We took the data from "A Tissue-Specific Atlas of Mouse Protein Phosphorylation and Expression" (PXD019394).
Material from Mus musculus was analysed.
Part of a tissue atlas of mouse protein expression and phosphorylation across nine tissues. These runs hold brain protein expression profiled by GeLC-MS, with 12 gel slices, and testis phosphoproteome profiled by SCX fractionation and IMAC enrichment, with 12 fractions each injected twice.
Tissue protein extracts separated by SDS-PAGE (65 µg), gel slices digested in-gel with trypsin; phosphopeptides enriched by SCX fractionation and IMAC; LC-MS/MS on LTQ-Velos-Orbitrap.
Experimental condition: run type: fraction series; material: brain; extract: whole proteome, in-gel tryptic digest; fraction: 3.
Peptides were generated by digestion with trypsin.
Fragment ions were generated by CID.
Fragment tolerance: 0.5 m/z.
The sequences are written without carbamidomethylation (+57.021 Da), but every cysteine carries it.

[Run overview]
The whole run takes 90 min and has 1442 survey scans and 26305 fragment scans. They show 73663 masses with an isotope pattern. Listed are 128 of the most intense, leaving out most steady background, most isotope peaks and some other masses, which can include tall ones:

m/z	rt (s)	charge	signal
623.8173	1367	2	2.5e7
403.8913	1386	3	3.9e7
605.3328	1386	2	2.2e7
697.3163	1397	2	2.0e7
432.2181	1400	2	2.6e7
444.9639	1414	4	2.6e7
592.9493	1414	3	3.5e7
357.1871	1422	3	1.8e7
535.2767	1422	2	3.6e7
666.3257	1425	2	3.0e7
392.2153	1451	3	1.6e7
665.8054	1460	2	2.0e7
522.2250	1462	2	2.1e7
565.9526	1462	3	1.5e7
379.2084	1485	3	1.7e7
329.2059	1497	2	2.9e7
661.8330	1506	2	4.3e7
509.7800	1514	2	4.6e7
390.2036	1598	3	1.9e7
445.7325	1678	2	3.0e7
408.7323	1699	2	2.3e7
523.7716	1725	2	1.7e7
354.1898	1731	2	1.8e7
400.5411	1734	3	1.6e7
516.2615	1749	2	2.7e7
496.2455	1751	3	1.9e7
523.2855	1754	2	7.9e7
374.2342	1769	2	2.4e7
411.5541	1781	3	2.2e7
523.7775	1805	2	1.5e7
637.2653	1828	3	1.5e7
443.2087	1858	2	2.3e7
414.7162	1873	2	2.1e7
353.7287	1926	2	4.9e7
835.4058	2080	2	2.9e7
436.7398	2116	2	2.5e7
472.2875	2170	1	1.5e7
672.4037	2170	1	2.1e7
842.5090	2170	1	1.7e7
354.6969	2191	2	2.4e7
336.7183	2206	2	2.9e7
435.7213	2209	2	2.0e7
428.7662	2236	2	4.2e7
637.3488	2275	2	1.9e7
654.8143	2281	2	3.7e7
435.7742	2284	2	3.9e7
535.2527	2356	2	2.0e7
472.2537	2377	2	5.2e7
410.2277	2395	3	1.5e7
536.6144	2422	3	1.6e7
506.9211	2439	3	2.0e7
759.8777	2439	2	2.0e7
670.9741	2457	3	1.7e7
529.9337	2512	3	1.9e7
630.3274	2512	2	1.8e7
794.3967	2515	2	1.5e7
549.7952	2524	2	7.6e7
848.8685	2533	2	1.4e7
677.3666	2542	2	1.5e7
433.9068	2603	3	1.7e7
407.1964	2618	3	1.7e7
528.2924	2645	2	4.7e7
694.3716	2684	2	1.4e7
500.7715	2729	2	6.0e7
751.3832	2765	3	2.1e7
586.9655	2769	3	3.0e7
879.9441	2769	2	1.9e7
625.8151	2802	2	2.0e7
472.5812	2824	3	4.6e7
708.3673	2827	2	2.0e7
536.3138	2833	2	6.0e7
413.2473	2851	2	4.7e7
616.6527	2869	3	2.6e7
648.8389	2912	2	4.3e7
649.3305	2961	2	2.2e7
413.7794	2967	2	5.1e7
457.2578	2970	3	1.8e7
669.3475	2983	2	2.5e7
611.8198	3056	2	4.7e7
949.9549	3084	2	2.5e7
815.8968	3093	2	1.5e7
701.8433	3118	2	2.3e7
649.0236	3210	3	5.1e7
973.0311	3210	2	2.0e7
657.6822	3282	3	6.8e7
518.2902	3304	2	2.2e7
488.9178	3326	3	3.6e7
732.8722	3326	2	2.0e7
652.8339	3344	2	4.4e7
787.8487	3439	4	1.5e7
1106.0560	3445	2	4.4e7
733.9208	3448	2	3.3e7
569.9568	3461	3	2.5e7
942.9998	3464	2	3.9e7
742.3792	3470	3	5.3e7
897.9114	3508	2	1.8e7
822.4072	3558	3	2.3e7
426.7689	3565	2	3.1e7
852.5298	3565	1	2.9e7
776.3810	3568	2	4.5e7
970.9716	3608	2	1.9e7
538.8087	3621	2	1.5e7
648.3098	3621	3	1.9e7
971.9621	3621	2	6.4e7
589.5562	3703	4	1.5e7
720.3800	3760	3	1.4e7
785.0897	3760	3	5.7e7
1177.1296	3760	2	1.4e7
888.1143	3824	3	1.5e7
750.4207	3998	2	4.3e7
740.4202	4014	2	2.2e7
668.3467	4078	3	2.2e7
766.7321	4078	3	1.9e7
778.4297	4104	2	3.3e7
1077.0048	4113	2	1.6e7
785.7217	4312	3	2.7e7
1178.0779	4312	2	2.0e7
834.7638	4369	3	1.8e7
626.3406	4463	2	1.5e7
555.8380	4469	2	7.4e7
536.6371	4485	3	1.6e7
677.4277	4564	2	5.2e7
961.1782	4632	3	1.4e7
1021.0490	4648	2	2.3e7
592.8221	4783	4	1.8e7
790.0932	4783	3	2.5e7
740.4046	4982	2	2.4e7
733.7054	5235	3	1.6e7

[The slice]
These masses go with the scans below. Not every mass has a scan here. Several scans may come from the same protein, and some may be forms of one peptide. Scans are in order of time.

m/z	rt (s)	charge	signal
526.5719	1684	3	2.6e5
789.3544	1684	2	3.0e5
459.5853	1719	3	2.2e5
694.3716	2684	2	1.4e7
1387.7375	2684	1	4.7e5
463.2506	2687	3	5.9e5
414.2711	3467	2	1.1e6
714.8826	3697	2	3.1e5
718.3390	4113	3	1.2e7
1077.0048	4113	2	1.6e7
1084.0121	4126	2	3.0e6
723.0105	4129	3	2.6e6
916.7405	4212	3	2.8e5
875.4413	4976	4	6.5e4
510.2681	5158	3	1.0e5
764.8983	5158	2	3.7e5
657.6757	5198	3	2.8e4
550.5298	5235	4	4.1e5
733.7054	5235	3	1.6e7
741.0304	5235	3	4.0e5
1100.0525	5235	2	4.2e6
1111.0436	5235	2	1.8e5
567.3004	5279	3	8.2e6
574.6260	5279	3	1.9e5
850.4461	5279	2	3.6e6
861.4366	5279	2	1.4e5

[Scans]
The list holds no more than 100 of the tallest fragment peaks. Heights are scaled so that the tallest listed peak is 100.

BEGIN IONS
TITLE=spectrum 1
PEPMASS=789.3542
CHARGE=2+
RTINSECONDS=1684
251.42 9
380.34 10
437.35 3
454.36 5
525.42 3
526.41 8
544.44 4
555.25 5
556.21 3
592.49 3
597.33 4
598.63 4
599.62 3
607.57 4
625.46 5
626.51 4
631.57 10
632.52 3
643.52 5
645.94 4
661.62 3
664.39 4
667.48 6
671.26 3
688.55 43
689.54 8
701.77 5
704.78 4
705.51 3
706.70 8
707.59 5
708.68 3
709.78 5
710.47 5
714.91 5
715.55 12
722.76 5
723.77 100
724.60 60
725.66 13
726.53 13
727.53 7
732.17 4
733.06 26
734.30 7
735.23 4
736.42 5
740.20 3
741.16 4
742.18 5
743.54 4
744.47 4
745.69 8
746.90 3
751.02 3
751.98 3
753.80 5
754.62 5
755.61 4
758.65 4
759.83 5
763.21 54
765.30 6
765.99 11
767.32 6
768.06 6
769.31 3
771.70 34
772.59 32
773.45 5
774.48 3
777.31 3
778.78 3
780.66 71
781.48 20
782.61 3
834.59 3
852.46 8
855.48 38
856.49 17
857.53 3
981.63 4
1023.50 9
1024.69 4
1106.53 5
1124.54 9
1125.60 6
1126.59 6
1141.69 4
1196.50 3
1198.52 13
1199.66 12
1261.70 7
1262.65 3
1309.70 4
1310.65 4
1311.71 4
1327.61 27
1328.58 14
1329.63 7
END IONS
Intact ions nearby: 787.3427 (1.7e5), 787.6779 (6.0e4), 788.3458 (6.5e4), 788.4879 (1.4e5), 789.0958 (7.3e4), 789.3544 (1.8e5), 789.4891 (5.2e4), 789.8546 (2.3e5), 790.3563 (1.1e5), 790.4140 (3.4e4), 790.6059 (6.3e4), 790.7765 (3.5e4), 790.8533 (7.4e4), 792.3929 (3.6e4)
Ions assigned:
| m/z | ion |
|---|---|
| 454.36 | y4 |
| 852.46 | y8 |
| 981.63 | y9 |
| 1141.69 | y10 |
| 1198.52 | y11 |
| 1327.61 | y12 |
| 733.06 | y13++ |
| 251.42 | b2 |
| 380.34 | b3 |
| 597.33 | b5 |
| 855.48 | b7 |
| 1023.50 | b9 |
| 1124.54 | b10 |
| 1261.70 | b11 |
| 631.57 | b11++ |
| 688.55 | b12++ |
| 705.51 | y7-H2O |
| 834.59 | y8-H2O |
| 1309.70 | y12-H2O |
| 1106.53 | b10-H2O |
| 780.66 | precursor-H2O++ |
| 856.49 | b7 iso1 |
| 1024.69 | b9 iso1 |
| 1125.60 | b10 iso1 |
| 1199.66 | y11 iso1 |
| 1262.65 | b11 iso1 |
| 1328.58 | y12 iso1 |
Peptide call: IHEGCEEPATHNAL
Certainty: 0.99

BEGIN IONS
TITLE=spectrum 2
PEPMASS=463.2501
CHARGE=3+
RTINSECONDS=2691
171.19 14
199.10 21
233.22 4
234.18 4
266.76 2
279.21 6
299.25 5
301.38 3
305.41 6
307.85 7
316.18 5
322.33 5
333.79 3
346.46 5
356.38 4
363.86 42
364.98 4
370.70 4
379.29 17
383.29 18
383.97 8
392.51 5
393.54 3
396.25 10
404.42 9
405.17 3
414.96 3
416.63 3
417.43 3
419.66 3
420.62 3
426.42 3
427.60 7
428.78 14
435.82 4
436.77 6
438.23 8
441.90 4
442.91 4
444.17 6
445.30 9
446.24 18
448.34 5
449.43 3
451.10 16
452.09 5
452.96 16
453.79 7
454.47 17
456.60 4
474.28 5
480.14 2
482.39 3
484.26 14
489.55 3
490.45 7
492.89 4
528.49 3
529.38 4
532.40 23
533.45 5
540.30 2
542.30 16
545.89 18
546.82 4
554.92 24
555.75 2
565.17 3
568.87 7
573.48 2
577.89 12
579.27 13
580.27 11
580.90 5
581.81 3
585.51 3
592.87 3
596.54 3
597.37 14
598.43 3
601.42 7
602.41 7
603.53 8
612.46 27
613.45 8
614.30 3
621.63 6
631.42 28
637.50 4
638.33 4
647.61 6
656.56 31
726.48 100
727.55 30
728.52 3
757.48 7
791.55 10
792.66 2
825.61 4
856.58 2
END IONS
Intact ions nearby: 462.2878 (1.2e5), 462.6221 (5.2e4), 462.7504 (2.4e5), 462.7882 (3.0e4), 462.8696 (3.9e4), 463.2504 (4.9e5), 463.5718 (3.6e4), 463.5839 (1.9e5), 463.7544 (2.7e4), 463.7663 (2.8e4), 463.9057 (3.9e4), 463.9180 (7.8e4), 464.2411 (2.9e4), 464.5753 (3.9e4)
Ions assigned:
| m/z | ion |
|---|---|
| 234.18 | y2 |
| 404.42 | y4 |
| 532.40 | y5 |
| 631.42 | y6 |
| 791.55 | y7 |
| 396.25 | y7++ |
| 452.96 | y8++ |
| 484.26 | b4 |
| 597.37 | b5 |
| 757.48 | b6 |
| 379.29 | b6++ |
| 428.78 | b7++ |
| 542.30 | b9++ |
| 577.89 | b10++ |
| 579.27 | b5-H2O |
| 612.46 | b11-H2O++ |
| 533.45 | y5 iso1 |
| 598.43 | b5 iso1 |
| 792.66 | y7 iso1 |
Peptide call: QNLQICVQVASK
Certainty: 0.99

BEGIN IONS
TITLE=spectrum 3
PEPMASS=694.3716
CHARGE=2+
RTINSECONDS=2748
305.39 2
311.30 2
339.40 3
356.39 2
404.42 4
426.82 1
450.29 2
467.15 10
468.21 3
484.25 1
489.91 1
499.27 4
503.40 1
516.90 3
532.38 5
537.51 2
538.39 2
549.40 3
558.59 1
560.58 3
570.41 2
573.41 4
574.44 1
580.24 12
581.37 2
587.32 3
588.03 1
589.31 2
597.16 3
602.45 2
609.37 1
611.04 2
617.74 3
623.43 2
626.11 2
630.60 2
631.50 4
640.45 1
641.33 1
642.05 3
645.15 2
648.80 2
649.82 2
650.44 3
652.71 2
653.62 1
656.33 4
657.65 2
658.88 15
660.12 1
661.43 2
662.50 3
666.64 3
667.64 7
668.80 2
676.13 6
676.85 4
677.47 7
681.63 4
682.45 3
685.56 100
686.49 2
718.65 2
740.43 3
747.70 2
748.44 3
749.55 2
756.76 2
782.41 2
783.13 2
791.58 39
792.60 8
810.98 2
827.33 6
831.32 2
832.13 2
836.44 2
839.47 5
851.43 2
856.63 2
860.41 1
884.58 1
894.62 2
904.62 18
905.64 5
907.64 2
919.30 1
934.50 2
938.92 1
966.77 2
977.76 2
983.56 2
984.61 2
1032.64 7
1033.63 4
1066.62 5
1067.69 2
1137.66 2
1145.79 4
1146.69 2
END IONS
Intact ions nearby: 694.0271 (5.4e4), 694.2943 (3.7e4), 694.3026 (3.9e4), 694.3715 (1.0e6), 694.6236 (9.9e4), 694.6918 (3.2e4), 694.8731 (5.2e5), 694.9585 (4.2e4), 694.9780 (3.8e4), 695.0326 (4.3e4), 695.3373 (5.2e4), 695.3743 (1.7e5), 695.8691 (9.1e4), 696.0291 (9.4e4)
Same neutral mass as scan 2, in a different charge state. Shared peaks include that scan's y4, y5, y6 and y7.
Ions assigned:
| m/z | ion |
|---|---|
| 305.39 | y3 |
| 404.42 | y4 |
| 532.38 | y5 |
| 631.50 | y6 |
| 791.58 | y7 |
| 904.62 | y8 |
| 1032.64 | y9 |
| 516.90 | y9++ |
| 1145.79 | y10 |
| 573.41 | y10++ |
| 356.39 | b3 |
| 856.63 | b7 |
| 984.61 | b8 |
| 339.40 | b3-NH3 |
| 467.15 | b4-NH3 |
| 580.24 | b5-NH3 |
| 740.43 | b6-NH3 |
| 839.47 | b7-NH3 |
| 1066.62 | b9-NH3 |
| 685.56 | precursor-H2O++ |
| 468.21 | b4-NH3 iso1 |
| 581.37 | b5-NH3 iso1 |
| 792.60 | y7 iso1 |
| 905.64 | y8 iso1 |
| 1033.63 | y9 iso1 |
| 1067.69 | b9-NH3 iso1 |
| 1146.69 | y10 iso1 |
Peptide call: QNLQICVQVASK
Certainty: 0.99

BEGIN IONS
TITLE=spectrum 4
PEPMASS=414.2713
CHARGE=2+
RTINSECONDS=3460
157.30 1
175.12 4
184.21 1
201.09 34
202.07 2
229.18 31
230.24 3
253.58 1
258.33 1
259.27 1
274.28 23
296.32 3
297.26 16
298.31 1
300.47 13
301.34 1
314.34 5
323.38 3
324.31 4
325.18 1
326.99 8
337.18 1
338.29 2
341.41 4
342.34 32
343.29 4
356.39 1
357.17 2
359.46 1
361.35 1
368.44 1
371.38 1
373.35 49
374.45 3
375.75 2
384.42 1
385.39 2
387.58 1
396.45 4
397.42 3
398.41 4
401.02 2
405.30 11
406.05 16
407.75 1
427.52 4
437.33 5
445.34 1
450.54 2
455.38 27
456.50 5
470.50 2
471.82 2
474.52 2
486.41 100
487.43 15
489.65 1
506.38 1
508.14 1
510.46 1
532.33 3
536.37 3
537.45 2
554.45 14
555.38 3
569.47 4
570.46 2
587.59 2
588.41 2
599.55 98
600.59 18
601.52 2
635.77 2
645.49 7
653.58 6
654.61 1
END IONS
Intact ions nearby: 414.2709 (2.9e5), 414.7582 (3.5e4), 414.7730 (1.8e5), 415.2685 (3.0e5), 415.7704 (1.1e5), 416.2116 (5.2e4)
Ions assigned:
| m/z | ion |
|---|---|
| 175.12 | y1 |
| 274.28 | y2 |
| 373.35 | y3 |
| 486.41 | y4 |
| 599.55 | y5 |
| 300.47 | y5++ |
| 229.18 | b2 |
| 342.34 | b3 |
| 455.38 | b4 |
| 554.45 | b5 |
| 653.58 | b6 |
| 324.31 | b3-H2O |
| 437.33 | b4-H2O |
| 536.37 | b5-H2O |
| 201.09 | a2 |
| 314.34 | a3 |
| 405.30 | precursor-H2O++ |
| 374.45 | y3 iso1 |
| 456.50 | b4 iso1 |
| 487.43 | y4 iso1 |
| 555.38 | b5 iso1 |
| 600.59 | y5 iso1 |
| 654.61 | b6 iso1 |
Peptide call: N[+0.9840]LILVVR
Certainty: 0.95

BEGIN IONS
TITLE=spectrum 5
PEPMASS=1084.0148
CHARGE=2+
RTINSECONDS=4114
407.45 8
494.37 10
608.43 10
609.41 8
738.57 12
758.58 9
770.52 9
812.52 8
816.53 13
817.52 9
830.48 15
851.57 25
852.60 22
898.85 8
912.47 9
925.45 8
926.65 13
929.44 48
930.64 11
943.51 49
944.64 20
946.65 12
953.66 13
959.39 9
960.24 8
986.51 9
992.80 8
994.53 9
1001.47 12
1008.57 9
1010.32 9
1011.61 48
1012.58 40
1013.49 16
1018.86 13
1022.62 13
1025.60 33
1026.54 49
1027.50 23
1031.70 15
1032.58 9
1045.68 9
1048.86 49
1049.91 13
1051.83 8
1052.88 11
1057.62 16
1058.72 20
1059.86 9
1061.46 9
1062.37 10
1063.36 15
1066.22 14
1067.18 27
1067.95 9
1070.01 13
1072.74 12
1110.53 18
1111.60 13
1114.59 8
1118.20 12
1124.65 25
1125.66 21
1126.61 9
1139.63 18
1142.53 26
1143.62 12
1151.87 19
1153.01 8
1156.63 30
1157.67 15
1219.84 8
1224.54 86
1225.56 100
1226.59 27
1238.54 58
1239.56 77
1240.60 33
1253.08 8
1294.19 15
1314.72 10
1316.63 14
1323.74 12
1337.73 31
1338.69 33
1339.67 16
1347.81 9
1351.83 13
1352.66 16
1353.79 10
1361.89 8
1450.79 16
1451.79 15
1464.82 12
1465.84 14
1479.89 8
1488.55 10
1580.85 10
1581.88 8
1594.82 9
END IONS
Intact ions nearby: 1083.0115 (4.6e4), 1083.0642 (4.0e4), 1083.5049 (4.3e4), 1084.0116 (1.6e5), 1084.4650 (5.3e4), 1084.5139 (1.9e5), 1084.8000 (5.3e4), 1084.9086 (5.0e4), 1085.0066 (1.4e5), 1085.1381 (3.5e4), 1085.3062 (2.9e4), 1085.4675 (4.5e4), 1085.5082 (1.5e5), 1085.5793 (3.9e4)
Ions assigned:
| m/z | ion |
|---|---|
| 407.45 | y3 |
| 494.37 | y4 |
| 608.43 | y5 |
| 851.57 | y7 |
| 1011.61 | y8 |
| 1110.53 | y9 |
| 1224.54 | y10 |
| 1337.73 | y11 |
| 1450.79 | y12 |
| 830.48 | b7 |
| 943.51 | b8 |
| 1057.62 | b9 |
| 1156.63 | b10 |
| 1316.63 | b11 |
| 994.53 | y8-NH3 |
| 812.52 | b7-H2O |
| 925.45 | b8-H2O |
| 1139.63 | b10-NH3 |
| 944.64 | b8 iso1 |
| 1111.60 | y9 iso1 |
| 1157.67 | b10 iso1 |
| 1451.79 | y12 iso1 |
Peptide call: GQCD[+14.0157]LELINVCNENSLFK
Certainty: 0.50
Next best: GQCDLE[+14.0157]LINVCNENSLFK (0.35)

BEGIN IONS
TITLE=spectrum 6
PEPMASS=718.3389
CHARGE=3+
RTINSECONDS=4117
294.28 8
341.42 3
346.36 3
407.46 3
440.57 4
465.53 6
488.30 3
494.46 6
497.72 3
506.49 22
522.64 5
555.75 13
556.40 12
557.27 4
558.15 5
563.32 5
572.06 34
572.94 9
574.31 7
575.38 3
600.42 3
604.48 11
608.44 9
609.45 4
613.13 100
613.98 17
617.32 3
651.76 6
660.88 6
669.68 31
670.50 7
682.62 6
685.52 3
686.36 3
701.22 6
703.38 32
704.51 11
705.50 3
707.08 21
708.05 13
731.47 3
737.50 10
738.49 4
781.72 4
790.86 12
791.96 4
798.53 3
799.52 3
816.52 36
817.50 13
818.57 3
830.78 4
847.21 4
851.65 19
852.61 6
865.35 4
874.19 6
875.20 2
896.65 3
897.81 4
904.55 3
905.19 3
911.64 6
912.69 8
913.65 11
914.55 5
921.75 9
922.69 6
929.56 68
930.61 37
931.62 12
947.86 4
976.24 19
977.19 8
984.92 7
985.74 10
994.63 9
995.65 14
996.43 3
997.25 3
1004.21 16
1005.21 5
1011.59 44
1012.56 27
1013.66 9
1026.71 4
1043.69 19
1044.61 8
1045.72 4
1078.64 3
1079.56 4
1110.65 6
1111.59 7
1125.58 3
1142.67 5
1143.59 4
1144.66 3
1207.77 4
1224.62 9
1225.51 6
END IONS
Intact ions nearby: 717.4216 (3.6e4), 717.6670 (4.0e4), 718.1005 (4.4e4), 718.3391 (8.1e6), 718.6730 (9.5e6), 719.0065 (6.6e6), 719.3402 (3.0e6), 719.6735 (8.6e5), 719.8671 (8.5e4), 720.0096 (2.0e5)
Ions assigned:
| m/z | ion |
|---|---|
| 294.28 | y2 |
| 407.46 | y3 |
| 494.46 | y4 |
| 608.44 | y5 |
| 737.50 | y6 |
| 851.65 | y7 |
| 1011.59 | y8 |
| 506.49 | y8++ |
| 1110.65 | y9 |
| 555.75 | y9++ |
| 1224.62 | y10 |
| 613.13 | y10++ |
| 669.68 | y11++ |
| 790.86 | y13++ |
| 847.21 | y14++ |
| 904.55 | y15++ |
| 346.36 | b3 |
| 574.31 | b5 |
| 703.38 | b6 |
| 816.52 | b7 |
| 929.56 | b8 |
| 1043.69 | b9 |
| 1142.67 | b10 |
| 572.06 | b10++ |
| 1004.21 | b17++ |
| 994.63 | y8-NH3 |
| 921.75 | b16-H2O++ |
| 575.38 | b5 iso1 |
| 609.45 | y5 iso1 |
| 704.51 | b6 iso1 |
| 738.49 | y6 iso1 |
| 817.50 | b7 iso1 |
| 852.61 | y7 iso1 |
| 1012.56 | y8 iso1 |
| 1044.61 | b9 iso1 |
| 1143.59 | b10 iso1 |
| 1225.51 | y10 iso1 |
Peptide call: GQCDLELINVCNENSLFK
Certainty: 0.99

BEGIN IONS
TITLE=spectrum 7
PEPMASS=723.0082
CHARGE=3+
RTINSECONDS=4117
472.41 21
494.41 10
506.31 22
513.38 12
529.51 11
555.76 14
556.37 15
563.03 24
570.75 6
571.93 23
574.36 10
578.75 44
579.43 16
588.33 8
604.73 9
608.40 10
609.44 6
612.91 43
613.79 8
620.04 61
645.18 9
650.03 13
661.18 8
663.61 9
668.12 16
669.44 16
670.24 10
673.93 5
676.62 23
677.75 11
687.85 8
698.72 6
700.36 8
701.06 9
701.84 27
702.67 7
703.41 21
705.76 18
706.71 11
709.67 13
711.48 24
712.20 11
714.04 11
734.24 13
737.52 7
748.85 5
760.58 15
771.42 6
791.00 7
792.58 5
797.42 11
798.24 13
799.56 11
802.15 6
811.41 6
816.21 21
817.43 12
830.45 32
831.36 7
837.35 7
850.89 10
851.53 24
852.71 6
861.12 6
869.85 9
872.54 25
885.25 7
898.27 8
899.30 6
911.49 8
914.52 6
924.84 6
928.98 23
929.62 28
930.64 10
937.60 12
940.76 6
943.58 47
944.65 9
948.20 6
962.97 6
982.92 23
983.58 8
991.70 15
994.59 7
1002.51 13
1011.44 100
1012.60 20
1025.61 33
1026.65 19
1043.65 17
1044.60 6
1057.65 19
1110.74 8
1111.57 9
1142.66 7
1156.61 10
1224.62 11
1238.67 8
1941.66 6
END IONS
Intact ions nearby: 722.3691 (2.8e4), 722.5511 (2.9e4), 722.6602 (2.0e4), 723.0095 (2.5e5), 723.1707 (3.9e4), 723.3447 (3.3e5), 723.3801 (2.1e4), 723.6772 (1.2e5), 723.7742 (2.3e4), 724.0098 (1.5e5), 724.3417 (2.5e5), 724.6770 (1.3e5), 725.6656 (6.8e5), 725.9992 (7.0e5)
Relative to scan 6, this peptide measures about 14.01 Da heavier. Recurring here: that scan's y6, y7, y8++, y9, y9++, y10, y10++ and y11++. Shifted by that mass, divided by the ion's charge: scan 6's b7 to 830.45, b8 to 943.58, b9 to 1057.65, b10 to 1156.61, b10++ to 578.75.
Ions assigned:
| m/z | ion |
|---|---|
| 494.41 | y4 |
| 608.40 | y5 |
| 737.52 | y6 |
| 851.53 | y7 |
| 506.31 | y8++ |
| 1110.74 | y9 |
| 555.76 | y9++ |
| 1224.62 | y10 |
| 612.91 | y10++ |
| 669.44 | y11++ |
| 797.42 | y13++ |
| 911.49 | y15++ |
| 991.70 | y16++ |
| 574.36 | b5 |
| 830.45 | b7 |
| 943.58 | b8 |
| 1057.65 | b9 |
| 529.51 | b9++ |
| 1156.61 | b10 |
| 578.75 | b10++ |
| 937.60 | b16++ |
| 994.59 | y8-NH3 |
| 700.36 | b6-NH3 |
| 650.03 | b11-H2O++ |
| 771.42 | b13-H2O++ |
| 1011.44 | y8 or b17++ |
| 831.36 | b7 iso1 |
| 852.71 | y7 iso1 |
| 944.65 | b8 iso1 |
Peptide call: GQCDLE[+14.0157]LINVCNENSLFK
Certainty: 0.55
Next best: GQCD[+14.0157]LELINVCNENSLFK (0.10)

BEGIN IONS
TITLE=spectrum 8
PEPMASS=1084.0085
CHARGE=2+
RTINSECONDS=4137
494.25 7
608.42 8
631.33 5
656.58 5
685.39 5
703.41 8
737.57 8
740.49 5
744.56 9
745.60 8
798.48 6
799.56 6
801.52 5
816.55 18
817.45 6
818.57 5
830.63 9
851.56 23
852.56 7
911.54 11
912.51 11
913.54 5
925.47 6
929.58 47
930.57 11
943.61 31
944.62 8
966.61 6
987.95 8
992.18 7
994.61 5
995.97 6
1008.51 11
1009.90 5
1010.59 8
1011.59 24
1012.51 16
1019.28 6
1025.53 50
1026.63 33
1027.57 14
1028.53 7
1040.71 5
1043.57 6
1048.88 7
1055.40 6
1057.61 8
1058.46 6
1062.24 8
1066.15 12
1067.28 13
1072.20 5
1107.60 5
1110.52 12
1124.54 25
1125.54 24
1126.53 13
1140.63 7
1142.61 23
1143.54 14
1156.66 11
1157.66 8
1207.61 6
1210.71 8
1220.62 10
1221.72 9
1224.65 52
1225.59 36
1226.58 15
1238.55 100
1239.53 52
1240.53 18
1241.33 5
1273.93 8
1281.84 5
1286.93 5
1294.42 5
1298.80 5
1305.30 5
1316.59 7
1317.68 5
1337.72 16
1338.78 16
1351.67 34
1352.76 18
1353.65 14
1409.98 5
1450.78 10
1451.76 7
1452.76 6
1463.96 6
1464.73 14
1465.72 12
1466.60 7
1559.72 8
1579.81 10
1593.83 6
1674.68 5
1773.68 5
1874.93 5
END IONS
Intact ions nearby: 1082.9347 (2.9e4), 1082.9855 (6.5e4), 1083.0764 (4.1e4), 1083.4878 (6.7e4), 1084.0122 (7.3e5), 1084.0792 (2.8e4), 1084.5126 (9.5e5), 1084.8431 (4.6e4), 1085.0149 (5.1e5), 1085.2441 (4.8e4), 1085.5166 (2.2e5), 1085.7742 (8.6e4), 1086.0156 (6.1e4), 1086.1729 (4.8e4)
Ions assigned: none made
Peptide call: none found

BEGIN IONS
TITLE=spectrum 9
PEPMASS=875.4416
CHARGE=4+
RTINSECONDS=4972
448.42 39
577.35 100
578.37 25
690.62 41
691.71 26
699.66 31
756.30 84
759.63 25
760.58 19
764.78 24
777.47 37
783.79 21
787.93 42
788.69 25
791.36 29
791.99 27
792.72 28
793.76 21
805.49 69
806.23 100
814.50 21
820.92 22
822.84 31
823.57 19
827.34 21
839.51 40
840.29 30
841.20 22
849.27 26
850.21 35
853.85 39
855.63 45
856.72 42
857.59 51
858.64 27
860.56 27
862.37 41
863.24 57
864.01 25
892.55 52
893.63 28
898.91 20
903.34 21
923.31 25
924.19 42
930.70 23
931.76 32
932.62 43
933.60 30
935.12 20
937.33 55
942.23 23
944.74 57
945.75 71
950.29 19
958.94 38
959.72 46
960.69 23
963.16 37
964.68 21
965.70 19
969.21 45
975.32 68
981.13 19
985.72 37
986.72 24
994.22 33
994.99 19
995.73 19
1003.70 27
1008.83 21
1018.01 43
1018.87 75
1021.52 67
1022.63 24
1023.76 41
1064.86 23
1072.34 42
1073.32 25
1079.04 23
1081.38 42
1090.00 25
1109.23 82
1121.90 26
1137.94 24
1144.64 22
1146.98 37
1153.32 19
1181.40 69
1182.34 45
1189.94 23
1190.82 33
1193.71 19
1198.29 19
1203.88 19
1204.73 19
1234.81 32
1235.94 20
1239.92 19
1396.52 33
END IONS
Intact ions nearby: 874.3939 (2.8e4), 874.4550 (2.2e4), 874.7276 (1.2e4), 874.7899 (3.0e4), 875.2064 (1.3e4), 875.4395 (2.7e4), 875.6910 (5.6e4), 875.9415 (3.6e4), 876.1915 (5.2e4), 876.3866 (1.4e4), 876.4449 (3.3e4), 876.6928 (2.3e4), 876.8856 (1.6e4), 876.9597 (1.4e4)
Ions assigned:
| m/z | ion |
|---|---|
| 448.42 | y3 |
| 577.35 | y4 |
| 777.47 | y6 |
| 892.55 | y7 |
| 1021.52 | y8 |
| 945.75 | y16++ |
| 1144.64 | y19++ |
| 985.72 | b9 |
| 699.66 | b12++ |
| 805.49 | b14++ |
| 863.24 | b15++ |
| 944.74 | b16++ |
| 1090.00 | b19++ |
| 1146.98 | b20++ |
| 1239.92 | b22++ |
| 1109.23 | b29+++ |
| 1193.71 | b11-H2O |
| 1018.01 | b17++ or b27+++ |
| 578.37 | y4 iso1 |
| 893.63 | y7 iso1 |
| 986.72 | b9 iso1 |
| 1022.63 | y8 iso1 |
Peptide call: AVVHTHLLNPEWLVN[+0.9840]YFGSLSVEDSLECLR
Certainty: 0.75
Next best: AVVHTHLLN[+0.9840]PEWLVNYFGSLSVEDSLECLR (0.15)

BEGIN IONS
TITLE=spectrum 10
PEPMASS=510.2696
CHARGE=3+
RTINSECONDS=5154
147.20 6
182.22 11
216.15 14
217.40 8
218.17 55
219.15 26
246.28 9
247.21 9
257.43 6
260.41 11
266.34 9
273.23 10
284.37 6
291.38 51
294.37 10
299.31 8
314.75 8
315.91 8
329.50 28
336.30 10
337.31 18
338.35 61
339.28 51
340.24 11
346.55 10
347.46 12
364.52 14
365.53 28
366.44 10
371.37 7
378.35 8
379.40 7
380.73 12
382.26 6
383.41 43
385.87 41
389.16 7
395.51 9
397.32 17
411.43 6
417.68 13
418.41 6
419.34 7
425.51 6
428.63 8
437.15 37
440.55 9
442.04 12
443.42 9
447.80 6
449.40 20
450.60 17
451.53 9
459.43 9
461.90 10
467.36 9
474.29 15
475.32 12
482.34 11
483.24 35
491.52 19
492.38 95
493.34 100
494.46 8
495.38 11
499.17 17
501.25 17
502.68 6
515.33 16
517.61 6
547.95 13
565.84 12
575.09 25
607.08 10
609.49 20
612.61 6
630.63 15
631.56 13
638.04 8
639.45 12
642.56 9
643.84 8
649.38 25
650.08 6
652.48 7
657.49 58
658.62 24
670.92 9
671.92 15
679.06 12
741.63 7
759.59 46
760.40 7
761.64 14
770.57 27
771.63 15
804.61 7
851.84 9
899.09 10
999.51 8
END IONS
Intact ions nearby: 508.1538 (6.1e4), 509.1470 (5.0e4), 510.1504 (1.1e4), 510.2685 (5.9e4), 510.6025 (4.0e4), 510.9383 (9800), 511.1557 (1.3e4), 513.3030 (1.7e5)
Ions assigned:
| m/z | ion |
|---|---|
| 147.20 | y1 |
| 294.37 | y2 |
| 657.49 | y5 |
| 329.50 | y5++ |
| 770.57 | y6 |
| 385.87 | y6++ |
| 607.08 | y10++ |
| 670.92 | y11++ |
| 759.59 | b7 |
| 437.15 | b8++ |
| 575.09 | b10++ |
| 639.45 | y5-H2O |
| 299.31 | b3-H2O |
| 371.37 | b7-H2O++ |
| 658.62 | y5 iso1 |
| 760.40 | b7 iso1 |
| 771.63 | y6 iso1 |
Peptide call: STQSLIELFESFK
Certainty: 0.99

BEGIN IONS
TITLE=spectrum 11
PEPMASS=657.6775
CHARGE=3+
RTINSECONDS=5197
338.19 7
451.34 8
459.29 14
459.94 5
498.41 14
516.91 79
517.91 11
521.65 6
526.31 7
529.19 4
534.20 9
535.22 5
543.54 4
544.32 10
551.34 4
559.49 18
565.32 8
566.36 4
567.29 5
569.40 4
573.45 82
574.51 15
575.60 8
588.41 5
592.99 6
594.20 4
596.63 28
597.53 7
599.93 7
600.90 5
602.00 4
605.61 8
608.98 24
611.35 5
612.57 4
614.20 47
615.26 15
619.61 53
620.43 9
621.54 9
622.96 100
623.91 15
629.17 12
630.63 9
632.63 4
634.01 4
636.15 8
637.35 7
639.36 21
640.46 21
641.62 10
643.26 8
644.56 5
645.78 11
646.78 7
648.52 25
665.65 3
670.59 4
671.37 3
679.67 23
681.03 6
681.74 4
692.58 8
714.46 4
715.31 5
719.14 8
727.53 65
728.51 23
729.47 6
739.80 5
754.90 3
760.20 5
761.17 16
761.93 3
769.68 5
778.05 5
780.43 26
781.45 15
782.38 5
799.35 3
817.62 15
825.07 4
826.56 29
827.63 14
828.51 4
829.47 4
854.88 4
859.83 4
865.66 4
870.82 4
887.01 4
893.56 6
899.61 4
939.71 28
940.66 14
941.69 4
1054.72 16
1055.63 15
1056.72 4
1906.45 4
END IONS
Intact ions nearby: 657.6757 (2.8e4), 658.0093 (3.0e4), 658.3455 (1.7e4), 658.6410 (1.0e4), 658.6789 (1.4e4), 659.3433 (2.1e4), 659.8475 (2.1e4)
Ions assigned:
| m/z | ion |
|---|---|
| 338.19 | y2 |
| 451.34 | y3 |
| 727.53 | y5 |
| 826.56 | y6 |
| 939.71 | y7 |
| 1054.72 | y8 |
| 596.63 | y9++ |
| 645.78 | y10++ |
| 619.61 | y14+++ |
| 534.20 | b4 |
| 780.43 | b6 |
| 459.29 | b7++ |
| 516.91 | b8++ |
| 573.45 | b9++ |
| 622.96 | b10++ |
| 679.67 | b11++ |
| 761.17 | b12++ |
| 817.62 | b13++ |
| 728.51 | y5 iso1 |
| 781.45 | b6 iso1 |
| 827.63 | y6 iso1 |
| 940.66 | y7 iso1 |
Peptide call: DRFDFVHDLVLYLYR
Certainty: 0.99

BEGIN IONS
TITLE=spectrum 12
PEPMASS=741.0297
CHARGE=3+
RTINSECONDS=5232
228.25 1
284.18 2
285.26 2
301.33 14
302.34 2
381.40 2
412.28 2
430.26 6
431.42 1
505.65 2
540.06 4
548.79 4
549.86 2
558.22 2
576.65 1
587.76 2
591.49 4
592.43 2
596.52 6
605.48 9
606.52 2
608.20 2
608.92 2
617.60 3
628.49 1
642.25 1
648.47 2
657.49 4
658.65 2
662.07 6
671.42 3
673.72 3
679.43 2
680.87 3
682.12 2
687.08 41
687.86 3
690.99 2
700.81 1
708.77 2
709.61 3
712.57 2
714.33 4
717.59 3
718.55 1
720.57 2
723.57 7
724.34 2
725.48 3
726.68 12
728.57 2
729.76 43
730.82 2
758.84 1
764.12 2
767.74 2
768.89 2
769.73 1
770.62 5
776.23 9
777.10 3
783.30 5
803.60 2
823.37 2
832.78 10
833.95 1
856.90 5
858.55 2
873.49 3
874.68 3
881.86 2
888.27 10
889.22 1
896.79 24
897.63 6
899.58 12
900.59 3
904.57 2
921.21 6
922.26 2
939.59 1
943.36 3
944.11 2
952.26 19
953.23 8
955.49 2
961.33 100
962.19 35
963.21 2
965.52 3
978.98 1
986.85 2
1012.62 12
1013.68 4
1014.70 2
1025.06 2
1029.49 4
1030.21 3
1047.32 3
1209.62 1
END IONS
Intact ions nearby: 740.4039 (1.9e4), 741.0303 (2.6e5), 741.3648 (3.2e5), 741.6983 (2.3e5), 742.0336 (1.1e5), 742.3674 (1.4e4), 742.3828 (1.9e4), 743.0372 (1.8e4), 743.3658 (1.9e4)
Ions assigned: none made
Peptide call: unidentified

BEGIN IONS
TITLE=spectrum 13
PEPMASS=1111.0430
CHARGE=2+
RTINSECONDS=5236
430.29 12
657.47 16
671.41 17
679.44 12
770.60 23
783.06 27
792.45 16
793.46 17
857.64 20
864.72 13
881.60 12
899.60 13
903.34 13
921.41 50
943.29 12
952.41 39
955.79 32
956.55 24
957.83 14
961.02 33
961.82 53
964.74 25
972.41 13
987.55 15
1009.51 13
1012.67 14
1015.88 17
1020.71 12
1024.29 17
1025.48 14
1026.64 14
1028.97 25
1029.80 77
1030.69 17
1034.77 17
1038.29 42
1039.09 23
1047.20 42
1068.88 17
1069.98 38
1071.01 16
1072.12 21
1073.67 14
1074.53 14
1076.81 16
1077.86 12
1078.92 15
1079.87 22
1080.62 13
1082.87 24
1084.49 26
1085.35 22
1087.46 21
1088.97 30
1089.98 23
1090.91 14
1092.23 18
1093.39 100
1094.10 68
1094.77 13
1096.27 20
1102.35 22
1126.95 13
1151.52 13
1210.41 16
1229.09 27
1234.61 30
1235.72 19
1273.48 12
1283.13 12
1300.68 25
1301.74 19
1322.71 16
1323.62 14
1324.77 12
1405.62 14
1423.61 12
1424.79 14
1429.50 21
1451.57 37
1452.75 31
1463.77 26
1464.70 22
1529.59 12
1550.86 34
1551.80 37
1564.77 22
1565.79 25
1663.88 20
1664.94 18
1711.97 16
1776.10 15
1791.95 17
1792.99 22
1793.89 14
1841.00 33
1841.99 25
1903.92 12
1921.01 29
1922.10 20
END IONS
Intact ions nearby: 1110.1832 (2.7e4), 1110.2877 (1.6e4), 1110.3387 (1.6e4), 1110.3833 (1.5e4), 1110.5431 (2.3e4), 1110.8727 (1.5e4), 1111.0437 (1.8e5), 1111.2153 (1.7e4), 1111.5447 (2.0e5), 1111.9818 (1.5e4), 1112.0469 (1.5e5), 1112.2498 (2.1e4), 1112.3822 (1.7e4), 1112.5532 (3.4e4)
Ions assigned:
| m/z | ion |
|---|---|
| 657.47 | y5 |
| 921.41 | y7 |
| 1234.61 | y10 |
| 1463.77 | y12 |
| 1550.86 | y13 |
| 1663.88 | y14 |
| 1791.95 | y15 |
| 1921.01 | y16 |
| 961.02 | y16++ |
| 1029.80 | y17++ |
| 430.29 | b3 |
| 671.41 | b5 |
| 987.55 | b8 |
| 1300.68 | b11 |
| 1451.57 | b12 |
| 1564.77 | b13 |
| 1711.97 | b14 |
| 1841.00 | b15 |
| 1038.29 | b17++ |
| 1903.92 | y16-NH3 |
| 1102.35 | precursor-H2O++ |
| 1235.72 | y10 iso1 |
| 1301.74 | b11 iso1 |
| 1452.75 | b12 iso1 |
| 1464.70 | y12 iso1 |
| 1551.80 | y13 iso1 |
| 1565.79 | b13 iso1 |
| 1664.94 | y14 iso1 |
| 1792.99 | y15 iso1 |
| 1841.99 | b15 iso1 |
| 1922.10 | y16 iso1 |
Peptide call: YHEQLSTQSLIELFESFK + a sodium ion in place of a proton (+21.982 Da) (site open)
Certainty: 0.90

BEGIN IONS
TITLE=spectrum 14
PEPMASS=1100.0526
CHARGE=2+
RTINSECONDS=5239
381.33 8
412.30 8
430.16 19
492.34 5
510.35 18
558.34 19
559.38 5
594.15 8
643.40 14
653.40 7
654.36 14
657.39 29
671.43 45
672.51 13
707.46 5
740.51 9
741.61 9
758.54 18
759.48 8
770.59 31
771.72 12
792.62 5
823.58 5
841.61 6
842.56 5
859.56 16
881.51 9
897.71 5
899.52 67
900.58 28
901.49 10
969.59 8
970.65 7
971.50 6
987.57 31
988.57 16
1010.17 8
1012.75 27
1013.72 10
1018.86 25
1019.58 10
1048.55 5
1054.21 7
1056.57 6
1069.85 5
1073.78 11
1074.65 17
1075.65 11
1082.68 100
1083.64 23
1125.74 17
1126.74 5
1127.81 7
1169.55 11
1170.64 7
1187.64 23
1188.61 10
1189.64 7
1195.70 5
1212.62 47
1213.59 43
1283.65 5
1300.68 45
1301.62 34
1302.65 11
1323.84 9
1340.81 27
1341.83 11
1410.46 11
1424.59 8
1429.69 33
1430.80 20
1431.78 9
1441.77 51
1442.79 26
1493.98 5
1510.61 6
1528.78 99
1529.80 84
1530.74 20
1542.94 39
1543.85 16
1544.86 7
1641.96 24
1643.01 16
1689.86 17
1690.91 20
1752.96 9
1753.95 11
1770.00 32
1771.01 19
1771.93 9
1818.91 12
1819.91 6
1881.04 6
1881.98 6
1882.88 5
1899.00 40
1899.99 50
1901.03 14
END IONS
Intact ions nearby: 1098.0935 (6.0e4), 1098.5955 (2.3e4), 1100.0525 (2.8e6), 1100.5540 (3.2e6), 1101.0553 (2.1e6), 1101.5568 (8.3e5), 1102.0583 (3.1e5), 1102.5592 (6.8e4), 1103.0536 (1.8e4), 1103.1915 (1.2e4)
Compared with scan 13, the neutral mass is about 21.98 Da lighter. Shared peaks include that scan's b3, b5, b8, b11 and y5. Shifted by that mass: that scan's b12 to 1429.69, b13 to 1542.94, b14 to 1689.86, b15 to 1818.91, y7 to 899.52.
Ions assigned:
| m/z | ion |
|---|---|
| 381.33 | y3 |
| 510.35 | y4 |
| 657.39 | y5 |
| 770.59 | y6 |
| 899.52 | y7 |
| 1012.75 | y8 |
| 1125.74 | y9 |
| 1212.62 | y10 |
| 1340.81 | y11 |
| 1441.77 | y12 |
| 1528.78 | y13 |
| 1641.96 | y14 |
| 1770.00 | y15 |
| 1899.00 | y16 |
| 1018.86 | y17++ |
| 430.16 | b3 |
| 558.34 | b4 |
| 671.43 | b5 |
| 758.54 | b6 |
| 859.56 | b7 |
| 987.57 | b8 |
| 1074.65 | b9 |
| 1187.64 | b10 |
| 1300.68 | b11 |
| 1429.69 | b12 |
| 1542.94 | b13 |
| 1689.86 | b14 |
| 1818.91 | b15 |
| 492.34 | y4-H2O |
| 881.51 | y7-H2O |
| 1195.70 | y10-NH3 |
| 1323.84 | y11-NH3 |
| 1752.96 | y15-NH3 |
| 1881.04 | y16-H2O |
| 412.30 | b3-H2O |
| 653.40 | b5-H2O |
| 654.36 | b5-NH3 |
| 740.51 | b6-H2O |
| 969.59 | b8-H2O |
| 1056.57 | b9-H2O |
| 1169.55 | b10-H2O |
| 1283.65 | b11-NH3 |
| 643.40 | a5 |
| 559.38 | b4 iso1 |
| 672.51 | b5 iso1 |
| 759.48 | b6 iso1 |
| 771.72 | y6 iso1 |
| 900.58 | y7 iso1 |
| 988.57 | b8 iso1 |
| 1013.72 | y8 iso1 |
| 1075.65 | b9 iso1 |
| 1126.74 | y9 iso1 |
| 1188.61 | b10 iso1 |
| 1213.59 | y10 iso1 |
| 1301.62 | b11 iso1 |
| 1341.83 | y11 iso1 |
| 1430.80 | b12 iso1 |
| 1442.79 | y12 iso1 |
| 1529.80 | y13 iso1 |
| 1543.85 | b13 iso1 |
| 1643.01 | y14 iso1 |
| 1690.91 | b14 iso1 |
| 1753.95 | y15-NH3 iso1 |
| 1771.01 | y15 iso1 |
| 1819.91 | b15 iso1 |
| 1899.99 | y16 iso1 |
Peptide call: YHEQLSTQSLIELFESFK
Certainty: 0.99

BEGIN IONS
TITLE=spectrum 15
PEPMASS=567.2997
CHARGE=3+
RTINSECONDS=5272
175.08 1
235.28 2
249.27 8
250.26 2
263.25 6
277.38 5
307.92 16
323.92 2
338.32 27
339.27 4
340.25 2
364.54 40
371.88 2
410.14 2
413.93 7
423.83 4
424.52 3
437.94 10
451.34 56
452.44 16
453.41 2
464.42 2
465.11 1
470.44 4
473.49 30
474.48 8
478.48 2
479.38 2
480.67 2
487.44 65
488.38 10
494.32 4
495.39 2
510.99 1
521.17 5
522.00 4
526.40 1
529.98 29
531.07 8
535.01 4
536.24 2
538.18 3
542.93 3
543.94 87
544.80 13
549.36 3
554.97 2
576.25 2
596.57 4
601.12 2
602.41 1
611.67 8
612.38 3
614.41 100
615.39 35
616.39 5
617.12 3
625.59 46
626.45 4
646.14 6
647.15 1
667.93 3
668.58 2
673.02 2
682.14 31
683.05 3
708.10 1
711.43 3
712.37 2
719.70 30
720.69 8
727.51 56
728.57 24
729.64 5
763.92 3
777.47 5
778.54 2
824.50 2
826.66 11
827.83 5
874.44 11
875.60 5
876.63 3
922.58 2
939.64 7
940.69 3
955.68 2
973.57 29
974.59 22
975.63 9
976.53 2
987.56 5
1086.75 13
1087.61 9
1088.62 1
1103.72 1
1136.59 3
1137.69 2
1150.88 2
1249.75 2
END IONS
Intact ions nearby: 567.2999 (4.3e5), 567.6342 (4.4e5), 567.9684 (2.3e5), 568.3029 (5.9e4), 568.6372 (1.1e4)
Compared with scan 11, this peptide measures about 271.13 Da lighter. Shared peaks include that scan's y2, y3, y5, y6, y7, y9++ and y10++. Shifted by that mass, divided by the ion's charge: that scan's b4 to 263.25 (b2 here), b9++ to 437.94 (b7++ here), b10++ to 487.44 (b8++ here), b11++ to 543.94 (b9++ here), b12++ to 625.59 (b10++ here).
Ions assigned:
| m/z | ion |
|---|---|
| 338.32 | y2 |
| 451.34 | y3 |
| 614.41 | y4 |
| 307.92 | y4++ |
| 727.51 | y5 |
| 364.54 | y5++ |
| 826.66 | y6 |
| 413.93 | y6++ |
| 939.64 | y7 |
| 470.44 | y7++ |
| 596.57 | y9++ |
| 646.14 | y10++ |
| 719.70 | y11++ |
| 263.25 | b2 |
| 874.44 | b7 |
| 437.94 | b7++ |
| 973.57 | b8 |
| 487.44 | b8++ |
| 1086.75 | b9 |
| 543.94 | b9++ |
| 1249.75 | b10 |
| 625.59 | b10++ |
| 682.14 | b11++ |
| 235.28 | a2 |
| 452.44 | y3 iso1 |
| 615.39 | y4 iso1 |
| 728.57 | y5 iso1 |
| 827.83 | y6 iso1 |
| 875.60 | b7 iso1 |
| 940.69 | y7 iso1 |
| 974.59 | b8 iso1 |
| 1087.61 | b9 iso1 |
Peptide call: FDFVHDLVLYLYR
Certainty: 0.99

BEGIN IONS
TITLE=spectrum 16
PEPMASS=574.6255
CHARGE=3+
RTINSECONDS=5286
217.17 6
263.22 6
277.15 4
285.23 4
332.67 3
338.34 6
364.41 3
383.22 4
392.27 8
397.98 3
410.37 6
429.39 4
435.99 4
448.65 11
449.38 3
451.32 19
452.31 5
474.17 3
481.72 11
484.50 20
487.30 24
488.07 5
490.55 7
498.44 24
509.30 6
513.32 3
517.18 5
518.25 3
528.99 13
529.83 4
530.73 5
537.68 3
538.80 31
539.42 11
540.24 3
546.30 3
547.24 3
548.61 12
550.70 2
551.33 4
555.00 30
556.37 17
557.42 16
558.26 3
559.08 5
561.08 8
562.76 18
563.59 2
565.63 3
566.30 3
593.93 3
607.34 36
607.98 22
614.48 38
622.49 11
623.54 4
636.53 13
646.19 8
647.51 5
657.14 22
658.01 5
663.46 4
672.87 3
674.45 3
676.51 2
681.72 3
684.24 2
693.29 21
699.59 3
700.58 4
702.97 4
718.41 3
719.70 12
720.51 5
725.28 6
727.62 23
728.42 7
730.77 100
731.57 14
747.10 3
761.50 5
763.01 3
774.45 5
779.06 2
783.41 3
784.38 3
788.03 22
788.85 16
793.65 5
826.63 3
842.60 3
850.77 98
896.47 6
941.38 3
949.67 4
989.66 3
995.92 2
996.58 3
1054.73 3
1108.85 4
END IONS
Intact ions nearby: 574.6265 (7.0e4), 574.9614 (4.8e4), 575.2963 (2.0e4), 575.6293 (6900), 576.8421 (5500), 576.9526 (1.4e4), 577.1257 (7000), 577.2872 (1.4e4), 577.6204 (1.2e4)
Against scan 15, this peptide measures about 21.98 Da heavier. Shared peaks include that scan's b2, y2, y3, y4, y5 and y6. Shifted by that mass, divided by the ion's charge: that scan's b7 to 896.47, b7++ to 448.65, b8++ to 498.44, b9++ to 555.00, b10++ to 636.53.
Ions assigned:
| m/z | ion |
|---|---|
| 338.34 | y2 |
| 451.32 | y3 |
| 614.48 | y4 |
| 727.62 | y5 |
| 826.63 | y6 |
| 538.80 | y8++ |
| 607.34 | y9++ |
| 657.14 | y10++ |
| 730.77 | y11++ |
| 788.03 | y12++ |
| 263.22 | b2 |
| 410.37 | b3 |
| 509.30 | b4 |
| 646.19 | b5 |
| 783.41 | b6 |
| 896.47 | b7 |
| 448.65 | b7++ |
| 498.44 | b8++ |
| 555.00 | b9++ |
| 636.53 | b10++ |
| 693.29 | b11++ |
| 392.27 | b6++ or b3-H2O |
| 452.31 | y3 iso1 |
Peptide call: FDFVHDLVLYLYR + a sodium ion in place of a proton (+21.982 Da) (site open)
Certainty: 0.90

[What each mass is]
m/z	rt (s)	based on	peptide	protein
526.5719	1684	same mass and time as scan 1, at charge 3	IHEGCEEPATHNAL	Cltc
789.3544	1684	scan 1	IHEGCEEPATHNAL	Cltc
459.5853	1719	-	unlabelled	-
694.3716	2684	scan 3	QNLQICVQVASK	Cltc
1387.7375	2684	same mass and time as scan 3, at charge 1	QNLQICVQVASK	Cltc
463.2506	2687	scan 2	QNLQICVQVASK	Cltc
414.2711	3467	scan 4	N[+0.9840]LILVVR	Cltc
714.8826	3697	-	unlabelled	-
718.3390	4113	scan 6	GQCDLELINVCNENSLFK	Cltc
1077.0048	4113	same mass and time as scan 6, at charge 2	GQCDLELINVCNENSLFK	Cltc
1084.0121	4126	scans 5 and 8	GQCD[+14.0157]LELINVCNENSLFK (site uncertain)	Cltc
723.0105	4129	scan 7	GQCDLE[+14.0157]LINVCNENSLFK (uncertain)	Cltc, if the peptide is right
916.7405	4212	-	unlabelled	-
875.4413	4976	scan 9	AVVHTHLLNPEWLVN[+0.9840]YFGSLSVEDSLECLR (site uncertain)	Cltc
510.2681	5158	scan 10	STQSLIELFESFK	Cltc
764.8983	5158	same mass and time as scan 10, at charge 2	STQSLIELFESFK	Cltc
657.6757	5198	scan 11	DRFDFVHDLVLYLYR	Cltc
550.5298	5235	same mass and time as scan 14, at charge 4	YHEQLSTQSLIELFESFK	Cltc
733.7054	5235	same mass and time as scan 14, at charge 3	YHEQLSTQSLIELFESFK	Cltc
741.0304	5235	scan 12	unlabelled	-
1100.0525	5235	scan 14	YHEQLSTQSLIELFESFK	Cltc
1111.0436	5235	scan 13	YHEQLSTQSLIELFESFK plus a sodium ion in place of a proton (+21.982 Da), site not determined	Cltc
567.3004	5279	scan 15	FDFVHDLVLYLYR	Cltc
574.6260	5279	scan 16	FDFVHDLVLYLYR + a sodium ion in place of a proton (+21.982 Da) (site open)	Cltc
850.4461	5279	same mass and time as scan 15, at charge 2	FDFVHDLVLYLYR	Cltc
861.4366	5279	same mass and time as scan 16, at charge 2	FDFVHDLVLYLYR plus a sodium ion in place of a proton (+21.982 Da), site not determined	Cltc

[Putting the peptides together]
- Scans 1, 2, 3, 4, 5, 6, 9, 10, 11, 13, 14, 15 and 16: 9 peptides of Clathrin heavy chain 1 (Cltc, Q68FD5). These scans cover residues 639-668, 677-706, 779-793, 831-837, 866-879 and 924-941 of its 1675 residues. Scan 7 may belong here too.